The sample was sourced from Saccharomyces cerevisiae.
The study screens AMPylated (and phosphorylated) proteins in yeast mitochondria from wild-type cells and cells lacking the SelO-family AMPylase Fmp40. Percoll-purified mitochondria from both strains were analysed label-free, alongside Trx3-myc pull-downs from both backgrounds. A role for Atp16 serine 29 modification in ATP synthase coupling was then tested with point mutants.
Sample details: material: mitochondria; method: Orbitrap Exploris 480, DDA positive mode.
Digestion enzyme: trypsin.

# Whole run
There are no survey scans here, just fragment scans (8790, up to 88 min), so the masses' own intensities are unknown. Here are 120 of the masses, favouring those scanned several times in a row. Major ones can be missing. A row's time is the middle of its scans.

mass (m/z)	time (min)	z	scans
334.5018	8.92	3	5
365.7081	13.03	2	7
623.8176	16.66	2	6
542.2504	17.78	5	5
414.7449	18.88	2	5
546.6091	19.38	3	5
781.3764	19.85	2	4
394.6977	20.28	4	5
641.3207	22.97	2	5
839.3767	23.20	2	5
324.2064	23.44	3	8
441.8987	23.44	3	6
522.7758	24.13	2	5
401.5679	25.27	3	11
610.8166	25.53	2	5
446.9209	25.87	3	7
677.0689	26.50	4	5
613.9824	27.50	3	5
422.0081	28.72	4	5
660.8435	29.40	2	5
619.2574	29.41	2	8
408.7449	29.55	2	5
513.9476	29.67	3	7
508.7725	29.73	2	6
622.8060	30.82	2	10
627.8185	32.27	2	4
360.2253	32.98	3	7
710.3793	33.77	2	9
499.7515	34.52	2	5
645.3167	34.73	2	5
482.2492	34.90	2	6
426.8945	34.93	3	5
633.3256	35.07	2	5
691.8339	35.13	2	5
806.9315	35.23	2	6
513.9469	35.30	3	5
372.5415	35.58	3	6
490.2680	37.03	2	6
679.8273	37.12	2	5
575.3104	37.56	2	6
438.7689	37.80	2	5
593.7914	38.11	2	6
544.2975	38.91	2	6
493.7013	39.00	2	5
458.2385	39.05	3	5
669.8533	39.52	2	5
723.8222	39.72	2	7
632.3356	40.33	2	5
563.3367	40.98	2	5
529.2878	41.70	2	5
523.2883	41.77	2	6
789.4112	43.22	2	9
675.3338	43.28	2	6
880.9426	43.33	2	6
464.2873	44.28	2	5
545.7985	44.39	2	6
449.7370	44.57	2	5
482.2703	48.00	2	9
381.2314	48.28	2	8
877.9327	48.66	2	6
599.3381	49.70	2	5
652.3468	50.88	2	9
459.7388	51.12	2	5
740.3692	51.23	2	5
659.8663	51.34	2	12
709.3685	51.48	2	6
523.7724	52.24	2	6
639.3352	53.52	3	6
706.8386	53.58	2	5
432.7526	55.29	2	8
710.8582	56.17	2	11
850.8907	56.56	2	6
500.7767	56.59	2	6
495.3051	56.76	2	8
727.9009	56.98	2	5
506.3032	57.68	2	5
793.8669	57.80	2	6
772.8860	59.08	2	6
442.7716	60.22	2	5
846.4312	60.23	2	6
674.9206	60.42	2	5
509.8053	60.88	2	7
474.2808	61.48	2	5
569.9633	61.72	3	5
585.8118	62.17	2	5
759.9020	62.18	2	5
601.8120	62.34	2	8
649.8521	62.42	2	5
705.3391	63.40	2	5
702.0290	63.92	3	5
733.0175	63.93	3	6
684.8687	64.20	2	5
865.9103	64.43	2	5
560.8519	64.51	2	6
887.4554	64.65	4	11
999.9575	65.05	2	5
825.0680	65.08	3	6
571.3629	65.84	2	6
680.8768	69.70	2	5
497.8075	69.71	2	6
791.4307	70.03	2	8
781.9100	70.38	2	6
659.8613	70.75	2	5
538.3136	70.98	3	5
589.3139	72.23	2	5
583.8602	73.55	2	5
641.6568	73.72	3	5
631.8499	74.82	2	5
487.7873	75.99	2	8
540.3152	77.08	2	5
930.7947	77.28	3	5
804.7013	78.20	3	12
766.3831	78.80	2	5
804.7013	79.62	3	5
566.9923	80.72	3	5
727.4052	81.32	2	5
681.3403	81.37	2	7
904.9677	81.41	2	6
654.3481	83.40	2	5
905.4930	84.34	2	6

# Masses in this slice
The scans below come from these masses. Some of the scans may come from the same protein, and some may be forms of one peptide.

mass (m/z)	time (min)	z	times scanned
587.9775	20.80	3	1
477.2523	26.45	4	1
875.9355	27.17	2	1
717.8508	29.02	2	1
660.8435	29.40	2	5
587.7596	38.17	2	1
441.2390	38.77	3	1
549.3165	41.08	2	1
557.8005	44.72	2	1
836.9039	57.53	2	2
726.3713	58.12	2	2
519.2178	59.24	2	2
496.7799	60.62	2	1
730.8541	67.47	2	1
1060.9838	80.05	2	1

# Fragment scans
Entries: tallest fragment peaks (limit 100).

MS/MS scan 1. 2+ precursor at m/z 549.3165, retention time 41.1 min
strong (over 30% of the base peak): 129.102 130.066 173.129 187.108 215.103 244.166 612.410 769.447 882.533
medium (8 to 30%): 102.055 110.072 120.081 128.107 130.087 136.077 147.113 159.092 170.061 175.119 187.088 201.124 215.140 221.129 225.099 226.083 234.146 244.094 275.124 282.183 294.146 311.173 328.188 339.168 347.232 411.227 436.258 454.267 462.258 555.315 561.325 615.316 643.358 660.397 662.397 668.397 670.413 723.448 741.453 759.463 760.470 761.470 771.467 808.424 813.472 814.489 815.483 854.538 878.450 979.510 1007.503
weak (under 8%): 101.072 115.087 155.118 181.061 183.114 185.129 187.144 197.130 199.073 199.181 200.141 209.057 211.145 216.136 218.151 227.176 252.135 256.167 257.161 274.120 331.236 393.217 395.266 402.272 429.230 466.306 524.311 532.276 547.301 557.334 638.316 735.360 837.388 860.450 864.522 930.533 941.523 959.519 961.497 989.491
ID: ENIEPLAIAK (almost certain, 99%)
From: Probable electron transfer flavoprotein subunit beta (CIR1, P42940)
Ions assigned: {"a1": 102.055, "y1-H2O": 129.102, "y1-NH3": 130.087, "y1": 147.113, "y2-H2O": 200.141, "y2-NH3": 201.124, "y2": 218.151, "b2-H2O": 226.083, "b2": 244.094, "y3": 331.236, "b3-H2O": 339.168, "y4": 402.272, "y6": 612.410, "y7-H2O": 723.448, "y7": 741.453, "y8": 854.538}

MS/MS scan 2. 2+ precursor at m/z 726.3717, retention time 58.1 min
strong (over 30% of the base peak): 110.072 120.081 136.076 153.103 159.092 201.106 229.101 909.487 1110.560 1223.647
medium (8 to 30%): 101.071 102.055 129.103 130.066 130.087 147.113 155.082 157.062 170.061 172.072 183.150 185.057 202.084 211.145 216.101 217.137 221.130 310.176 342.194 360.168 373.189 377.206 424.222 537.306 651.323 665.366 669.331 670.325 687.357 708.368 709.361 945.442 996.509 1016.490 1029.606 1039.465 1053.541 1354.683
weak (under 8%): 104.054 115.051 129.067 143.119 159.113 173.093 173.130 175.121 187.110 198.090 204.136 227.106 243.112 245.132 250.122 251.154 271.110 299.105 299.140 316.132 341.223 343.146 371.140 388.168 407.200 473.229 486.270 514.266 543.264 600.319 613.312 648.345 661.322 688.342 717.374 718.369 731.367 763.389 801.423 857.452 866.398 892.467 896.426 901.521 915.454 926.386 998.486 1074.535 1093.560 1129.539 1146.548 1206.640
ID: PMLGGSPFQINYK (almost certain, 99%)
From: NPC intracellular sterol transporter 1-related protein 1 (NCR1, Q12200)
Ions assigned: {"immonium Q": 101.071, "immonium M": 104.054, "GG internal": 115.051, "immonium F": 120.081, "y1-H2O": 129.103, "y1-NH3": 130.087, "immonium Y": 136.076, "y1": 147.113, "a2": 201.106, "GGS internal": 202.084, "ML-CO internal": 217.137, "b2": 229.101, "ML internal": 245.132, "y2": 310.176, "PFQ internal": 373.189, "y3-NH3": 407.200, "y3": 424.222, "PFQI internal": 486.270, "y4": 537.306, "b6": 543.264, "PFQIN internal": 600.319, "y5-NH3": 648.345, "y5": 665.366, "y12-NH3++": 669.331, "p-H2O++": 717.374, "y7-NH3": 892.467, "y7": 909.487, "b9": 915.454, "y8": 996.509, "y9": 1053.541, "y10": 1110.560, "y11": 1223.647, "y12": 1354.683}

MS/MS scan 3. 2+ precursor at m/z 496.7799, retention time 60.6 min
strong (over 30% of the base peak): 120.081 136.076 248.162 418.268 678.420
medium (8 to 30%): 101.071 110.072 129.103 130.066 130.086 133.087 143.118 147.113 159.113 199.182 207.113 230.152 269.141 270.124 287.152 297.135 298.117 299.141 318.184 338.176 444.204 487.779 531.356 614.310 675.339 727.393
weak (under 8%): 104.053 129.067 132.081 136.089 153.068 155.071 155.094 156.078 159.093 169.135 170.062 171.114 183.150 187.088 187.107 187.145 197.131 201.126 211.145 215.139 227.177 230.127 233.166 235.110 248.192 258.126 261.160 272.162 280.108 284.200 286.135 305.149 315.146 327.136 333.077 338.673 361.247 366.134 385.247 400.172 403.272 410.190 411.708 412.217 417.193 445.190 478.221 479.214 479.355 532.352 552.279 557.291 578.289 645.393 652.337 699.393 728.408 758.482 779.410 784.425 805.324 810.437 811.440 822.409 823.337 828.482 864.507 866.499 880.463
ID: QWFLGITK (almost certain, 99%)
From: Leucine--tRNA ligase, mitochondrial (NAM2, P11325)
Ions assigned: {"a1": 101.071, "immonium F": 120.081, "y1-H2O": 129.103, "y1-NH3": 130.086, "LG-CO internal": 143.118, "y1": 147.113, "immonium W": 159.093, "LG internal": 171.114, "IT-CO internal": 187.145, "IT-H2O internal": 197.131, "y4-NH3++": 201.126, "IT internal": 215.139, "y2-H2O": 230.152, "FL-CO internal": 233.166, "y2": 248.162, "FL internal": 261.160, "GIT internal": 272.162, "LGI internal": 284.200, "a2": 287.152, "b2-H2O": 297.135, "b2-NH3": 298.117, "b2": 315.146, "FLG internal": 318.184, "y3": 361.247, "LGIT internal": 385.247, "y4": 418.268, "b3-H2O": 444.204, "b3-NH3": 445.190, "p-H2O++": 487.779, "y5": 531.356, "b4-H2O": 557.291, "b5-H2O": 614.310, "y6": 678.420, "b6-H2O": 727.393, "y7": 864.507}

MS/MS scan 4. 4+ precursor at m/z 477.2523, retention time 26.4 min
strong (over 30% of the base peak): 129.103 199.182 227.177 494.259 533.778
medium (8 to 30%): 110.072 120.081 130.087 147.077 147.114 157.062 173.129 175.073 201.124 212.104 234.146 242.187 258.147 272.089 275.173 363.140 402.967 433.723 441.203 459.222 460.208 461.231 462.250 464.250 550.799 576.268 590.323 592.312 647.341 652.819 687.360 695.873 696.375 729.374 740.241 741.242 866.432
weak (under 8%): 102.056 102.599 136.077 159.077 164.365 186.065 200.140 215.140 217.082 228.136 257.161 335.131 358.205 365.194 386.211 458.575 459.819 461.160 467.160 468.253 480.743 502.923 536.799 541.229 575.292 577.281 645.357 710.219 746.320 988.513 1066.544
ID: IISSDPNITVHHMSNLK (almost certain, 99%)
From: Chitobiosyldiphosphodolichol beta-mannosyltransferase (ALG1, P16661)
Ions assigned: {"immonium H": 110.072, "y1-H2O": 129.103, "y1-NH3": 130.087, "y1": 147.114, "a2": 199.182, "b2": 227.177, "y2-H2O": 242.187, "y6++": 365.194, "y7++": 433.723, "y12+++": 464.250, "y9++": 533.778, "y5-NH3": 575.292, "y10++": 590.323, "y5": 592.312, "y11++": 647.341, "y12-NH3++": 687.360, "y12++": 695.873, "y12++ isotope": 696.375, "y6": 729.374, "y7": 866.432, "y9": 1066.544}

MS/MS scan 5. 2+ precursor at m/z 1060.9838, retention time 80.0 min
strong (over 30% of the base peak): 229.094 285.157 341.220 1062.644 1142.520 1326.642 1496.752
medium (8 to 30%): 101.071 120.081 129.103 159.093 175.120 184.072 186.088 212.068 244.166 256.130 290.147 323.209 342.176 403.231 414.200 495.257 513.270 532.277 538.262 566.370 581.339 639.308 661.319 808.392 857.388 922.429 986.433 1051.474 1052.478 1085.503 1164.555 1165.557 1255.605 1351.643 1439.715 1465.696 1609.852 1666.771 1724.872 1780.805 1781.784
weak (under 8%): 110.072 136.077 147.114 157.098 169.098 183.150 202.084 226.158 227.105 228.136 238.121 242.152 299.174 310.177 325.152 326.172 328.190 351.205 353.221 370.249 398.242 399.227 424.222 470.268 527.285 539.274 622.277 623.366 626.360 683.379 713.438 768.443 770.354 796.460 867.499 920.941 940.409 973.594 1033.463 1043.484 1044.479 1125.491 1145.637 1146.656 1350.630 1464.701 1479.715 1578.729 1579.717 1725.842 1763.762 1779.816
ID: NNINSNNWLENFEELDR (almost certain, 99%)
From: Altered inheritance of mitochondria protein 23, mitochondrial (AIM23, P47015)
Ions assigned: {"immonium F": 120.081, "immonium W": 159.093, "y1": 175.120, "b2-NH3": 212.068, "b2": 229.094, "y2": 290.147, "b3-NH3": 325.152, "b3": 342.176, "y3": 403.231, "y4": 532.277, "y5": 661.319, "y6": 808.392, "y7": 922.429, "y8-H2O": 1033.463, "y8": 1051.474, "p-NH3++": 1052.478, "y9": 1164.555, "y9 isotope": 1165.557, "y10": 1350.630, "y11": 1464.701, "y11 isotope": 1465.696, "y12": 1578.729, "y14": 1779.816}

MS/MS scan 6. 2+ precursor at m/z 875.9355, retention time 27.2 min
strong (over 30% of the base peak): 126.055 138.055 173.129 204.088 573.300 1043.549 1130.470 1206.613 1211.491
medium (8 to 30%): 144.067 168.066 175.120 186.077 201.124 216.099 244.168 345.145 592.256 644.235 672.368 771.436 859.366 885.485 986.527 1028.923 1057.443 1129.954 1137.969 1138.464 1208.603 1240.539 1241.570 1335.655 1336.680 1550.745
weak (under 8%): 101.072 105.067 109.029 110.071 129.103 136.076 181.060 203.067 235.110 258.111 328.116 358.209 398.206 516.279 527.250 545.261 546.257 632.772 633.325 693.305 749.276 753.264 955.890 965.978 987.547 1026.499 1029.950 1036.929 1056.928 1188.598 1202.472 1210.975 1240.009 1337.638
ID: SISQEYGTNVVGGTNPK (almost certain, 99%)
From: Succinate--CoA ligase [ADP-forming] subunit alpha, mitochondrial (LSC1, P53598)
Ions assigned: {"immonium Q": 101.072, "y1-H2O": 129.103, "immonium Y": 136.076, "a2": 173.129, "b2": 201.124, "GGT internal": 216.099, "y2": 244.168, "y3": 358.209, "b4-H2O": 398.206, "y5": 516.279, "b5-H2O": 527.250, "b5": 545.261, "y6": 573.300, "y7": 672.368, "y8": 771.436, "y9": 885.485, "y10": 986.527, "y11": 1043.549, "y12-H2O": 1188.598, "y12": 1206.613, "y13": 1335.655, "y15": 1550.745}

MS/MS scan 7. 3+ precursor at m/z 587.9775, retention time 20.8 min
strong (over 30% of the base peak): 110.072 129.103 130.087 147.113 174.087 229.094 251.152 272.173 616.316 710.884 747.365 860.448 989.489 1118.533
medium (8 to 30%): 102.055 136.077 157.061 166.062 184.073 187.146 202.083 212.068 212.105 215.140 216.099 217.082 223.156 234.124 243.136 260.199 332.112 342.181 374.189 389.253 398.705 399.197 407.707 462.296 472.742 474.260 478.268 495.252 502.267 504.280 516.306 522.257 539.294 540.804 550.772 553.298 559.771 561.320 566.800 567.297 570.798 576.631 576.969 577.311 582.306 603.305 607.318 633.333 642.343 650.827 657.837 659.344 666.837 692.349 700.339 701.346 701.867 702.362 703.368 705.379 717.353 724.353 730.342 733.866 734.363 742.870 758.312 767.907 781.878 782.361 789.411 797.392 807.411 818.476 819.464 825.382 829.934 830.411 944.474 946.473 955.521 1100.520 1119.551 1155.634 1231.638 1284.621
ID: NNLHQSIHIQDTTIK (almost certain, 99%)
From: Mitochondrial translation optimization protein 1 (MTO1, P53070)
Ions assigned: {"immonium H": 110.072, "y1-H2O": 129.103, "y1-NH3": 130.087, "y1": 147.113, "b2-NH3": 212.068, "b2": 229.094, "y2": 260.199, "b3": 342.181, "y4": 462.296, "b8++": 472.742, "y12+++": 474.260, "y8++": 478.268, "y5": 577.311, "p-NH3+++": 582.306, "y11++": 642.343, "b11++": 650.827, "b12-H2O++": 692.349, "b12++": 701.346, "y12-H2O++": 701.867, "y12-NH3++": 702.362, "y6": 705.379, "y12++": 710.884, "b13-H2O++": 742.870, "b7-H2O": 789.411, "b7": 807.411, "y7": 818.476, "b8": 944.474, "y8": 955.521, "y10": 1155.634}
Likely co-fragmented peptide: NSDDTLEEINEDNKK/3 at m/z 588.60, with b2 202.083, y3 389.253, y4 504.280, y6 747.365, y7 860.448, y8 989.489, y9 1118.533

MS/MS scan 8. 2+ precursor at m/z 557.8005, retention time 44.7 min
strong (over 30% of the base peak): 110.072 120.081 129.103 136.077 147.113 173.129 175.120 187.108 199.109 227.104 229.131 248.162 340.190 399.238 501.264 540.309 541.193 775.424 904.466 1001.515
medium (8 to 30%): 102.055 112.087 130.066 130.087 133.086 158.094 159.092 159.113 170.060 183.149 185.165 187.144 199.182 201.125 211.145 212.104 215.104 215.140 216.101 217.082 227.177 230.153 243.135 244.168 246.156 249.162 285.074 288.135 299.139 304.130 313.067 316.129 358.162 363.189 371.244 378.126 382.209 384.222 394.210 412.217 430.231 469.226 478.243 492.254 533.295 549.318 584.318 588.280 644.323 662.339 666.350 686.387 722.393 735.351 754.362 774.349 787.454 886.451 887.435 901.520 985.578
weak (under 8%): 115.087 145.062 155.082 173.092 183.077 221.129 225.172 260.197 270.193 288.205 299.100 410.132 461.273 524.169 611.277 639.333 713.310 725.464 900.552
ID: LPELEGLDTK (almost certain, 99%)
From: Leucine--tRNA ligase, mitochondrial (NAM2, P11325)
Ions assigned: {"immonium E": 102.055, "y1-H2O": 129.103, "y1-NH3": 130.087, "y1": 147.113, "a2": 183.149, "b2": 211.145, "y2-H2O": 230.153, "y2": 248.162, "b3": 340.190, "y3": 363.189, "y9-H2O++": 492.254, "y9++": 501.264, "y5": 533.295, "b6": 639.333, "y6-H2O": 644.323, "y6": 662.339, "y7": 775.424, "y8-H2O": 886.451, "y8-NH3": 887.435, "y8": 904.466, "y9": 1001.515}

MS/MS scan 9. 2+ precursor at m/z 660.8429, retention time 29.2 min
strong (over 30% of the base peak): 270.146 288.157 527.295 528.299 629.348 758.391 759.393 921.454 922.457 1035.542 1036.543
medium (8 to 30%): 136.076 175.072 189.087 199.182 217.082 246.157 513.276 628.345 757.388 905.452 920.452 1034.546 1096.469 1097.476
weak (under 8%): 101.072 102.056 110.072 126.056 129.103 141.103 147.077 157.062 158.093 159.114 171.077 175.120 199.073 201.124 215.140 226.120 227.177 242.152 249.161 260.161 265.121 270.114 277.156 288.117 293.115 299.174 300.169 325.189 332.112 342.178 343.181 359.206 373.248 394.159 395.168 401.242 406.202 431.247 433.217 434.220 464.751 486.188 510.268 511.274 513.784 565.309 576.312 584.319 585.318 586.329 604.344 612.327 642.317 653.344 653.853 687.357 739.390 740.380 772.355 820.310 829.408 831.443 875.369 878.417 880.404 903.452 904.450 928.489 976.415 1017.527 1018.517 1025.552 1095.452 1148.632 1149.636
ID: ERSRVATSMQR (about even, 60%)
From: Exocyst complex component EXO84 (EXO84, P38261), if the peptide is right
Ions assigned: {"immonium Q": 101.072, "a1": 102.056, "y1-NH3": 158.093, "y1": 175.120, "y3": 434.220, "b4-H2O": 511.274, "y9-H2O": 1017.527, "b9": 1018.517, "y9": 1035.542}

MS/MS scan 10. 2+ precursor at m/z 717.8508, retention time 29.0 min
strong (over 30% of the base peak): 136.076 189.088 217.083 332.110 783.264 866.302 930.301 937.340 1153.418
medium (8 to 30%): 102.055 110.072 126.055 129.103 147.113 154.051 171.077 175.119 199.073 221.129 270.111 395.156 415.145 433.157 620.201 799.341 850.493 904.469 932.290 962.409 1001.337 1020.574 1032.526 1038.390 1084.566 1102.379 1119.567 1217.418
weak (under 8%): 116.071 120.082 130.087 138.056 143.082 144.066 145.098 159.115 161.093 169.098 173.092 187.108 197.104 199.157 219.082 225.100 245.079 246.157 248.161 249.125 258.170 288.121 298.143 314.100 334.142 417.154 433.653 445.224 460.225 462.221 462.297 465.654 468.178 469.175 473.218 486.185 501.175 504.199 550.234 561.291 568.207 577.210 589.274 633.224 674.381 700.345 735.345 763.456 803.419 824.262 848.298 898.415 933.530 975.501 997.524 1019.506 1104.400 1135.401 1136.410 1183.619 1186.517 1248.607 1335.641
ID: VSESGATELVDAEK (highly likely, 90%)
From: Mitochondrial import inner membrane translocase subunit TIM54 (TIM54, P47045)
Ions assigned: {"immonium E": 102.055, "y1-H2O": 129.103, "y1-NH3": 130.087, "y1": 147.113, "a2": 159.115, "b2-H2O": 169.098, "b2": 187.108, "b3-H2O": 298.143, "y4": 462.221, "y5": 561.291, "y6": 674.381, "y7": 803.419, "y8": 904.469, "y9": 975.501, "y10": 1032.526, "y11": 1119.567, "y12": 1248.607, "y13": 1335.641}

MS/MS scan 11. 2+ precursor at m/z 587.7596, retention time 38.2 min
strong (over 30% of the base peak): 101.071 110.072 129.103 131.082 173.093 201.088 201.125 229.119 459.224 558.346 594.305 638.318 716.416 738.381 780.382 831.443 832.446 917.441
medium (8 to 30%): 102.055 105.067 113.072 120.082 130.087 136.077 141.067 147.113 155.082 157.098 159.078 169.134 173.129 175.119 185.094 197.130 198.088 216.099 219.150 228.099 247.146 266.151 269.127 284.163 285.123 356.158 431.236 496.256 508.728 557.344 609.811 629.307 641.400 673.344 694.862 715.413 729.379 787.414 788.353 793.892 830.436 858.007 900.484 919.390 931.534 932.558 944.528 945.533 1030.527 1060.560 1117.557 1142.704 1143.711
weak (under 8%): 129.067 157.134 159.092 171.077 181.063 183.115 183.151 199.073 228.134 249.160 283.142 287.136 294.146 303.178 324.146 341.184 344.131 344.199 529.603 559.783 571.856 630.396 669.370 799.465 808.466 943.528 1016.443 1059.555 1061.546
ID: TGPMDFSYEK (highly likely, 90%)
From: Protein AST1 (AST1, P35183)
Ions assigned: {"immonium E": 102.055, "immonium F": 120.082, "y1-H2O": 129.103, "y1-NH3": 130.087, "a2": 131.082, "immonium Y": 136.077, "b2-H2O": 141.067, "y1": 147.113, "b2": 159.078, "a3": 228.134, "y8++": 508.728, "y6": 788.353, "y7": 919.390, "y8": 1016.443}

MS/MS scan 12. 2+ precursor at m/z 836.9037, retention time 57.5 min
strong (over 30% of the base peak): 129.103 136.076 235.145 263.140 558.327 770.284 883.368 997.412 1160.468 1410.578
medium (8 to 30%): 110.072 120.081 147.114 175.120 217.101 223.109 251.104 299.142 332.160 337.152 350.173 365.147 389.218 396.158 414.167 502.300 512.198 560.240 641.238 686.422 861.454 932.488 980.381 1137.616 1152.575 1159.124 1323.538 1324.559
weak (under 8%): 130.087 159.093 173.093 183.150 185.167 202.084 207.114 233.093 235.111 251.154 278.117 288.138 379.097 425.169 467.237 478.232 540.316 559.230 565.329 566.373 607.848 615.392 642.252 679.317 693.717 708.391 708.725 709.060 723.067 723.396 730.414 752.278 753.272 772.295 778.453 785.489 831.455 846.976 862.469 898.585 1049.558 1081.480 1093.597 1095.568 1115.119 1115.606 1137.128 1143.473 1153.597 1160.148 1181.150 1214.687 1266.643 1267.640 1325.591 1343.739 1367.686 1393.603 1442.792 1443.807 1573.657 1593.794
ID: FSATNGYAMDLIGGGAK (almost certain, 99%)
From: NPC intracellular sterol transporter 1-related protein 1 (NCR1, Q12200)
Ions assigned: {"immonium F": 120.081, "y1-H2O": 129.103, "y1-NH3": 130.087, "immonium Y": 136.076, "y1": 147.114, "a2": 207.114, "b2-H2O": 217.101, "b2": 235.111, "b3-H2O": 288.138, "y5": 389.218, "y6": 502.300, "b6-H2O": 560.240, "y7": 615.392, "y8": 730.414, "y9": 861.454, "y10": 932.488, "y11": 1095.568, "y12": 1152.575, "y13": 1266.643, "y13 isotope": 1267.640, "y14": 1367.686}

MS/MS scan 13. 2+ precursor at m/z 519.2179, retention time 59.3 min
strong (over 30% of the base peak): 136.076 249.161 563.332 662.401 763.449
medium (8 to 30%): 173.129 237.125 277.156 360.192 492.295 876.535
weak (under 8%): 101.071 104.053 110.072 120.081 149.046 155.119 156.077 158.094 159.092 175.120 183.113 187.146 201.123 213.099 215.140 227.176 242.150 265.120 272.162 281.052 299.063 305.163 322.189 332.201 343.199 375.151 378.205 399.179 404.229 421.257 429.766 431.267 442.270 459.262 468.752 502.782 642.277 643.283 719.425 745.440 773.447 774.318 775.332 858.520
ID: TYMGWWGH (about even, 55%)
From: Cytochrome b-c1 complex subunit 8, mitochondrial (QCR8, P08525), if the peptide is right
Ions assigned: {"immonium M": 104.053, "immonium H": 110.072, "immonium Y": 136.076, "y1": 156.077, "immonium W": 159.092, "y2": 213.099, "a2": 237.125, "b2": 265.120, "MGW internal": 375.151, "y3": 399.179, "y5": 642.277}

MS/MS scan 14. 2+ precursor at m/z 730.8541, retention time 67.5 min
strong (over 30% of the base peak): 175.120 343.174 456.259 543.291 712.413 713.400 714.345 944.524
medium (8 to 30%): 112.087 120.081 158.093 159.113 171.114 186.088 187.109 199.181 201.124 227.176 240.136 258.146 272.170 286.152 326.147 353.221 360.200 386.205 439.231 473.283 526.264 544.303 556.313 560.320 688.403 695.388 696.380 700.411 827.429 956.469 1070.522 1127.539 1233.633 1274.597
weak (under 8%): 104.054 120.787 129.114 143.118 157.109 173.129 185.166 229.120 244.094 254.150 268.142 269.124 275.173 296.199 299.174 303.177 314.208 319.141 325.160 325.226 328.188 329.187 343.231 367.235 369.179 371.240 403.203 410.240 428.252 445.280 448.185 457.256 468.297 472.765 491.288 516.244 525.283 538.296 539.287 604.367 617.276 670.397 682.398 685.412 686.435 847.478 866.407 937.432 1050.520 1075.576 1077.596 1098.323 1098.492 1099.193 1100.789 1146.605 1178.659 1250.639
ID: SVFGNELPC(+45.99)PVPR (almost certain, 99%)
From: NPC intracellular sterol transporter 1-related protein 1 (NCR1, Q12200)
Ions assigned: {"immonium R-NH3": 112.087, "immonium F": 120.081, "immonium R": 129.114, "y1-H2O": 157.109, "y1-NH3": 158.093, "a2": 159.113, "y1": 175.120, "b2": 187.109, "y2": 272.170, "FGN internal": 319.141, "y3": 371.240, "FGNE internal": 448.185, "y4": 468.297, "y6": 714.345, "y7": 827.429, "y8": 956.469, "y9": 1070.522, "y10": 1127.539, "y11": 1274.597}

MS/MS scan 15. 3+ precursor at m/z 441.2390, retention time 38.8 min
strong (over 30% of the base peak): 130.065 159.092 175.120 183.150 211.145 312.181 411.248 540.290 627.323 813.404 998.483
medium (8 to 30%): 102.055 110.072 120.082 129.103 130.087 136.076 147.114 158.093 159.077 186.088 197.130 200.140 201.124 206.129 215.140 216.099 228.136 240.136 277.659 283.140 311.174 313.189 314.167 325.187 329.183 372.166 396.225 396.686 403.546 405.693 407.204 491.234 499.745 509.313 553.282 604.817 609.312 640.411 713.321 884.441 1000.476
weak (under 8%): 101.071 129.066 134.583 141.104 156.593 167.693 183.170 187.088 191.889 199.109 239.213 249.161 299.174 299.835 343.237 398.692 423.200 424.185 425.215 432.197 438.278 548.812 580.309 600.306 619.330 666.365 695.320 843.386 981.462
ID: IPINAWSEVHR (almost certain, 99%)
From: Uncharacterized protein YMR130W (YMR130W, Q04223)
Ions assigned: {"immonium E": 102.055, "immonium H": 110.072, "y2++": 156.593, "y1-NH3": 158.093, "immonium W": 159.092, "y1": 175.120, "a2": 183.150, "NA internal": 186.088, "IN-CO internal": 200.140, "y3++": 206.129, "b2": 211.145, "IN internal": 228.136, "INA internal": 299.174, "y2": 312.181, "y5++": 314.167, "PIN internal": 325.187, "NAW internal": 372.166, "PINA internal": 396.225, "y6-NH3++": 398.692, "y10+++": 403.546, "y6++": 407.204, "y3": 411.248, "b4": 438.278, "y8-NH3++": 491.234, "y8++": 499.745, "b5": 509.313, "y4": 540.290, "y10++": 604.817, "y5-H2O": 609.312, "y5": 627.323, "y6": 813.404, "y7": 884.441, "y8-NH3": 981.462, "y8": 998.483}

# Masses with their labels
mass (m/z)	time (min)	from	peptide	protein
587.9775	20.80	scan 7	NNLHQSIHIQDTTIK	MTO1
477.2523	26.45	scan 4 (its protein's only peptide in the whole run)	IISSDPNITVHHMSNLK	ALG1 (rests on one peptide)
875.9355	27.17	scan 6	SISQEYGTNVVGGTNPK	LSC1
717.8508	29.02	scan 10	VSESGATELVDAEK	TIM54
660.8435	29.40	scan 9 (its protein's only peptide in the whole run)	ERSRVATSMQR (uncertain)	EXO84, if the peptide is right (rests on one peptide)
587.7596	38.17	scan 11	TGPMDFSYEK	AST1
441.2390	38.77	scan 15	IPINAWSEVHR	YMR130W
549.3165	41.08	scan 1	ENIEPLAIAK	CIR1
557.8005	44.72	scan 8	LPELEGLDTK	NAM2
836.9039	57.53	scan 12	FSATNGYAMDLIGGGAK	NCR1
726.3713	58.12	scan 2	PMLGGSPFQINYK	NCR1
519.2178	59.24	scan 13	TYMGWWGH (uncertain)	QCR8, if the peptide is right
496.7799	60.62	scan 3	QWFLGITK	NAM2
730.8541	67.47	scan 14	SVFGNELPC(+45.99)PVPR	NCR1
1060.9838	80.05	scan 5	NNINSNNWLENFEELDR	AIM23

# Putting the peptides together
- Scans 2, 12 and 14: 3 peptides of NPC intracellular sterol transporter 1-related protein 1 (NCR1, Q12200). These scans cover residues 33-45, 161-177 and 191-203 of its 1170 residues.
- Scans 3 and 8: 2 peptides of Leucine--tRNA ligase, mitochondrial (NAM2, P11325). These scans cover residues 205-212 and 479-488 of its 894 residues.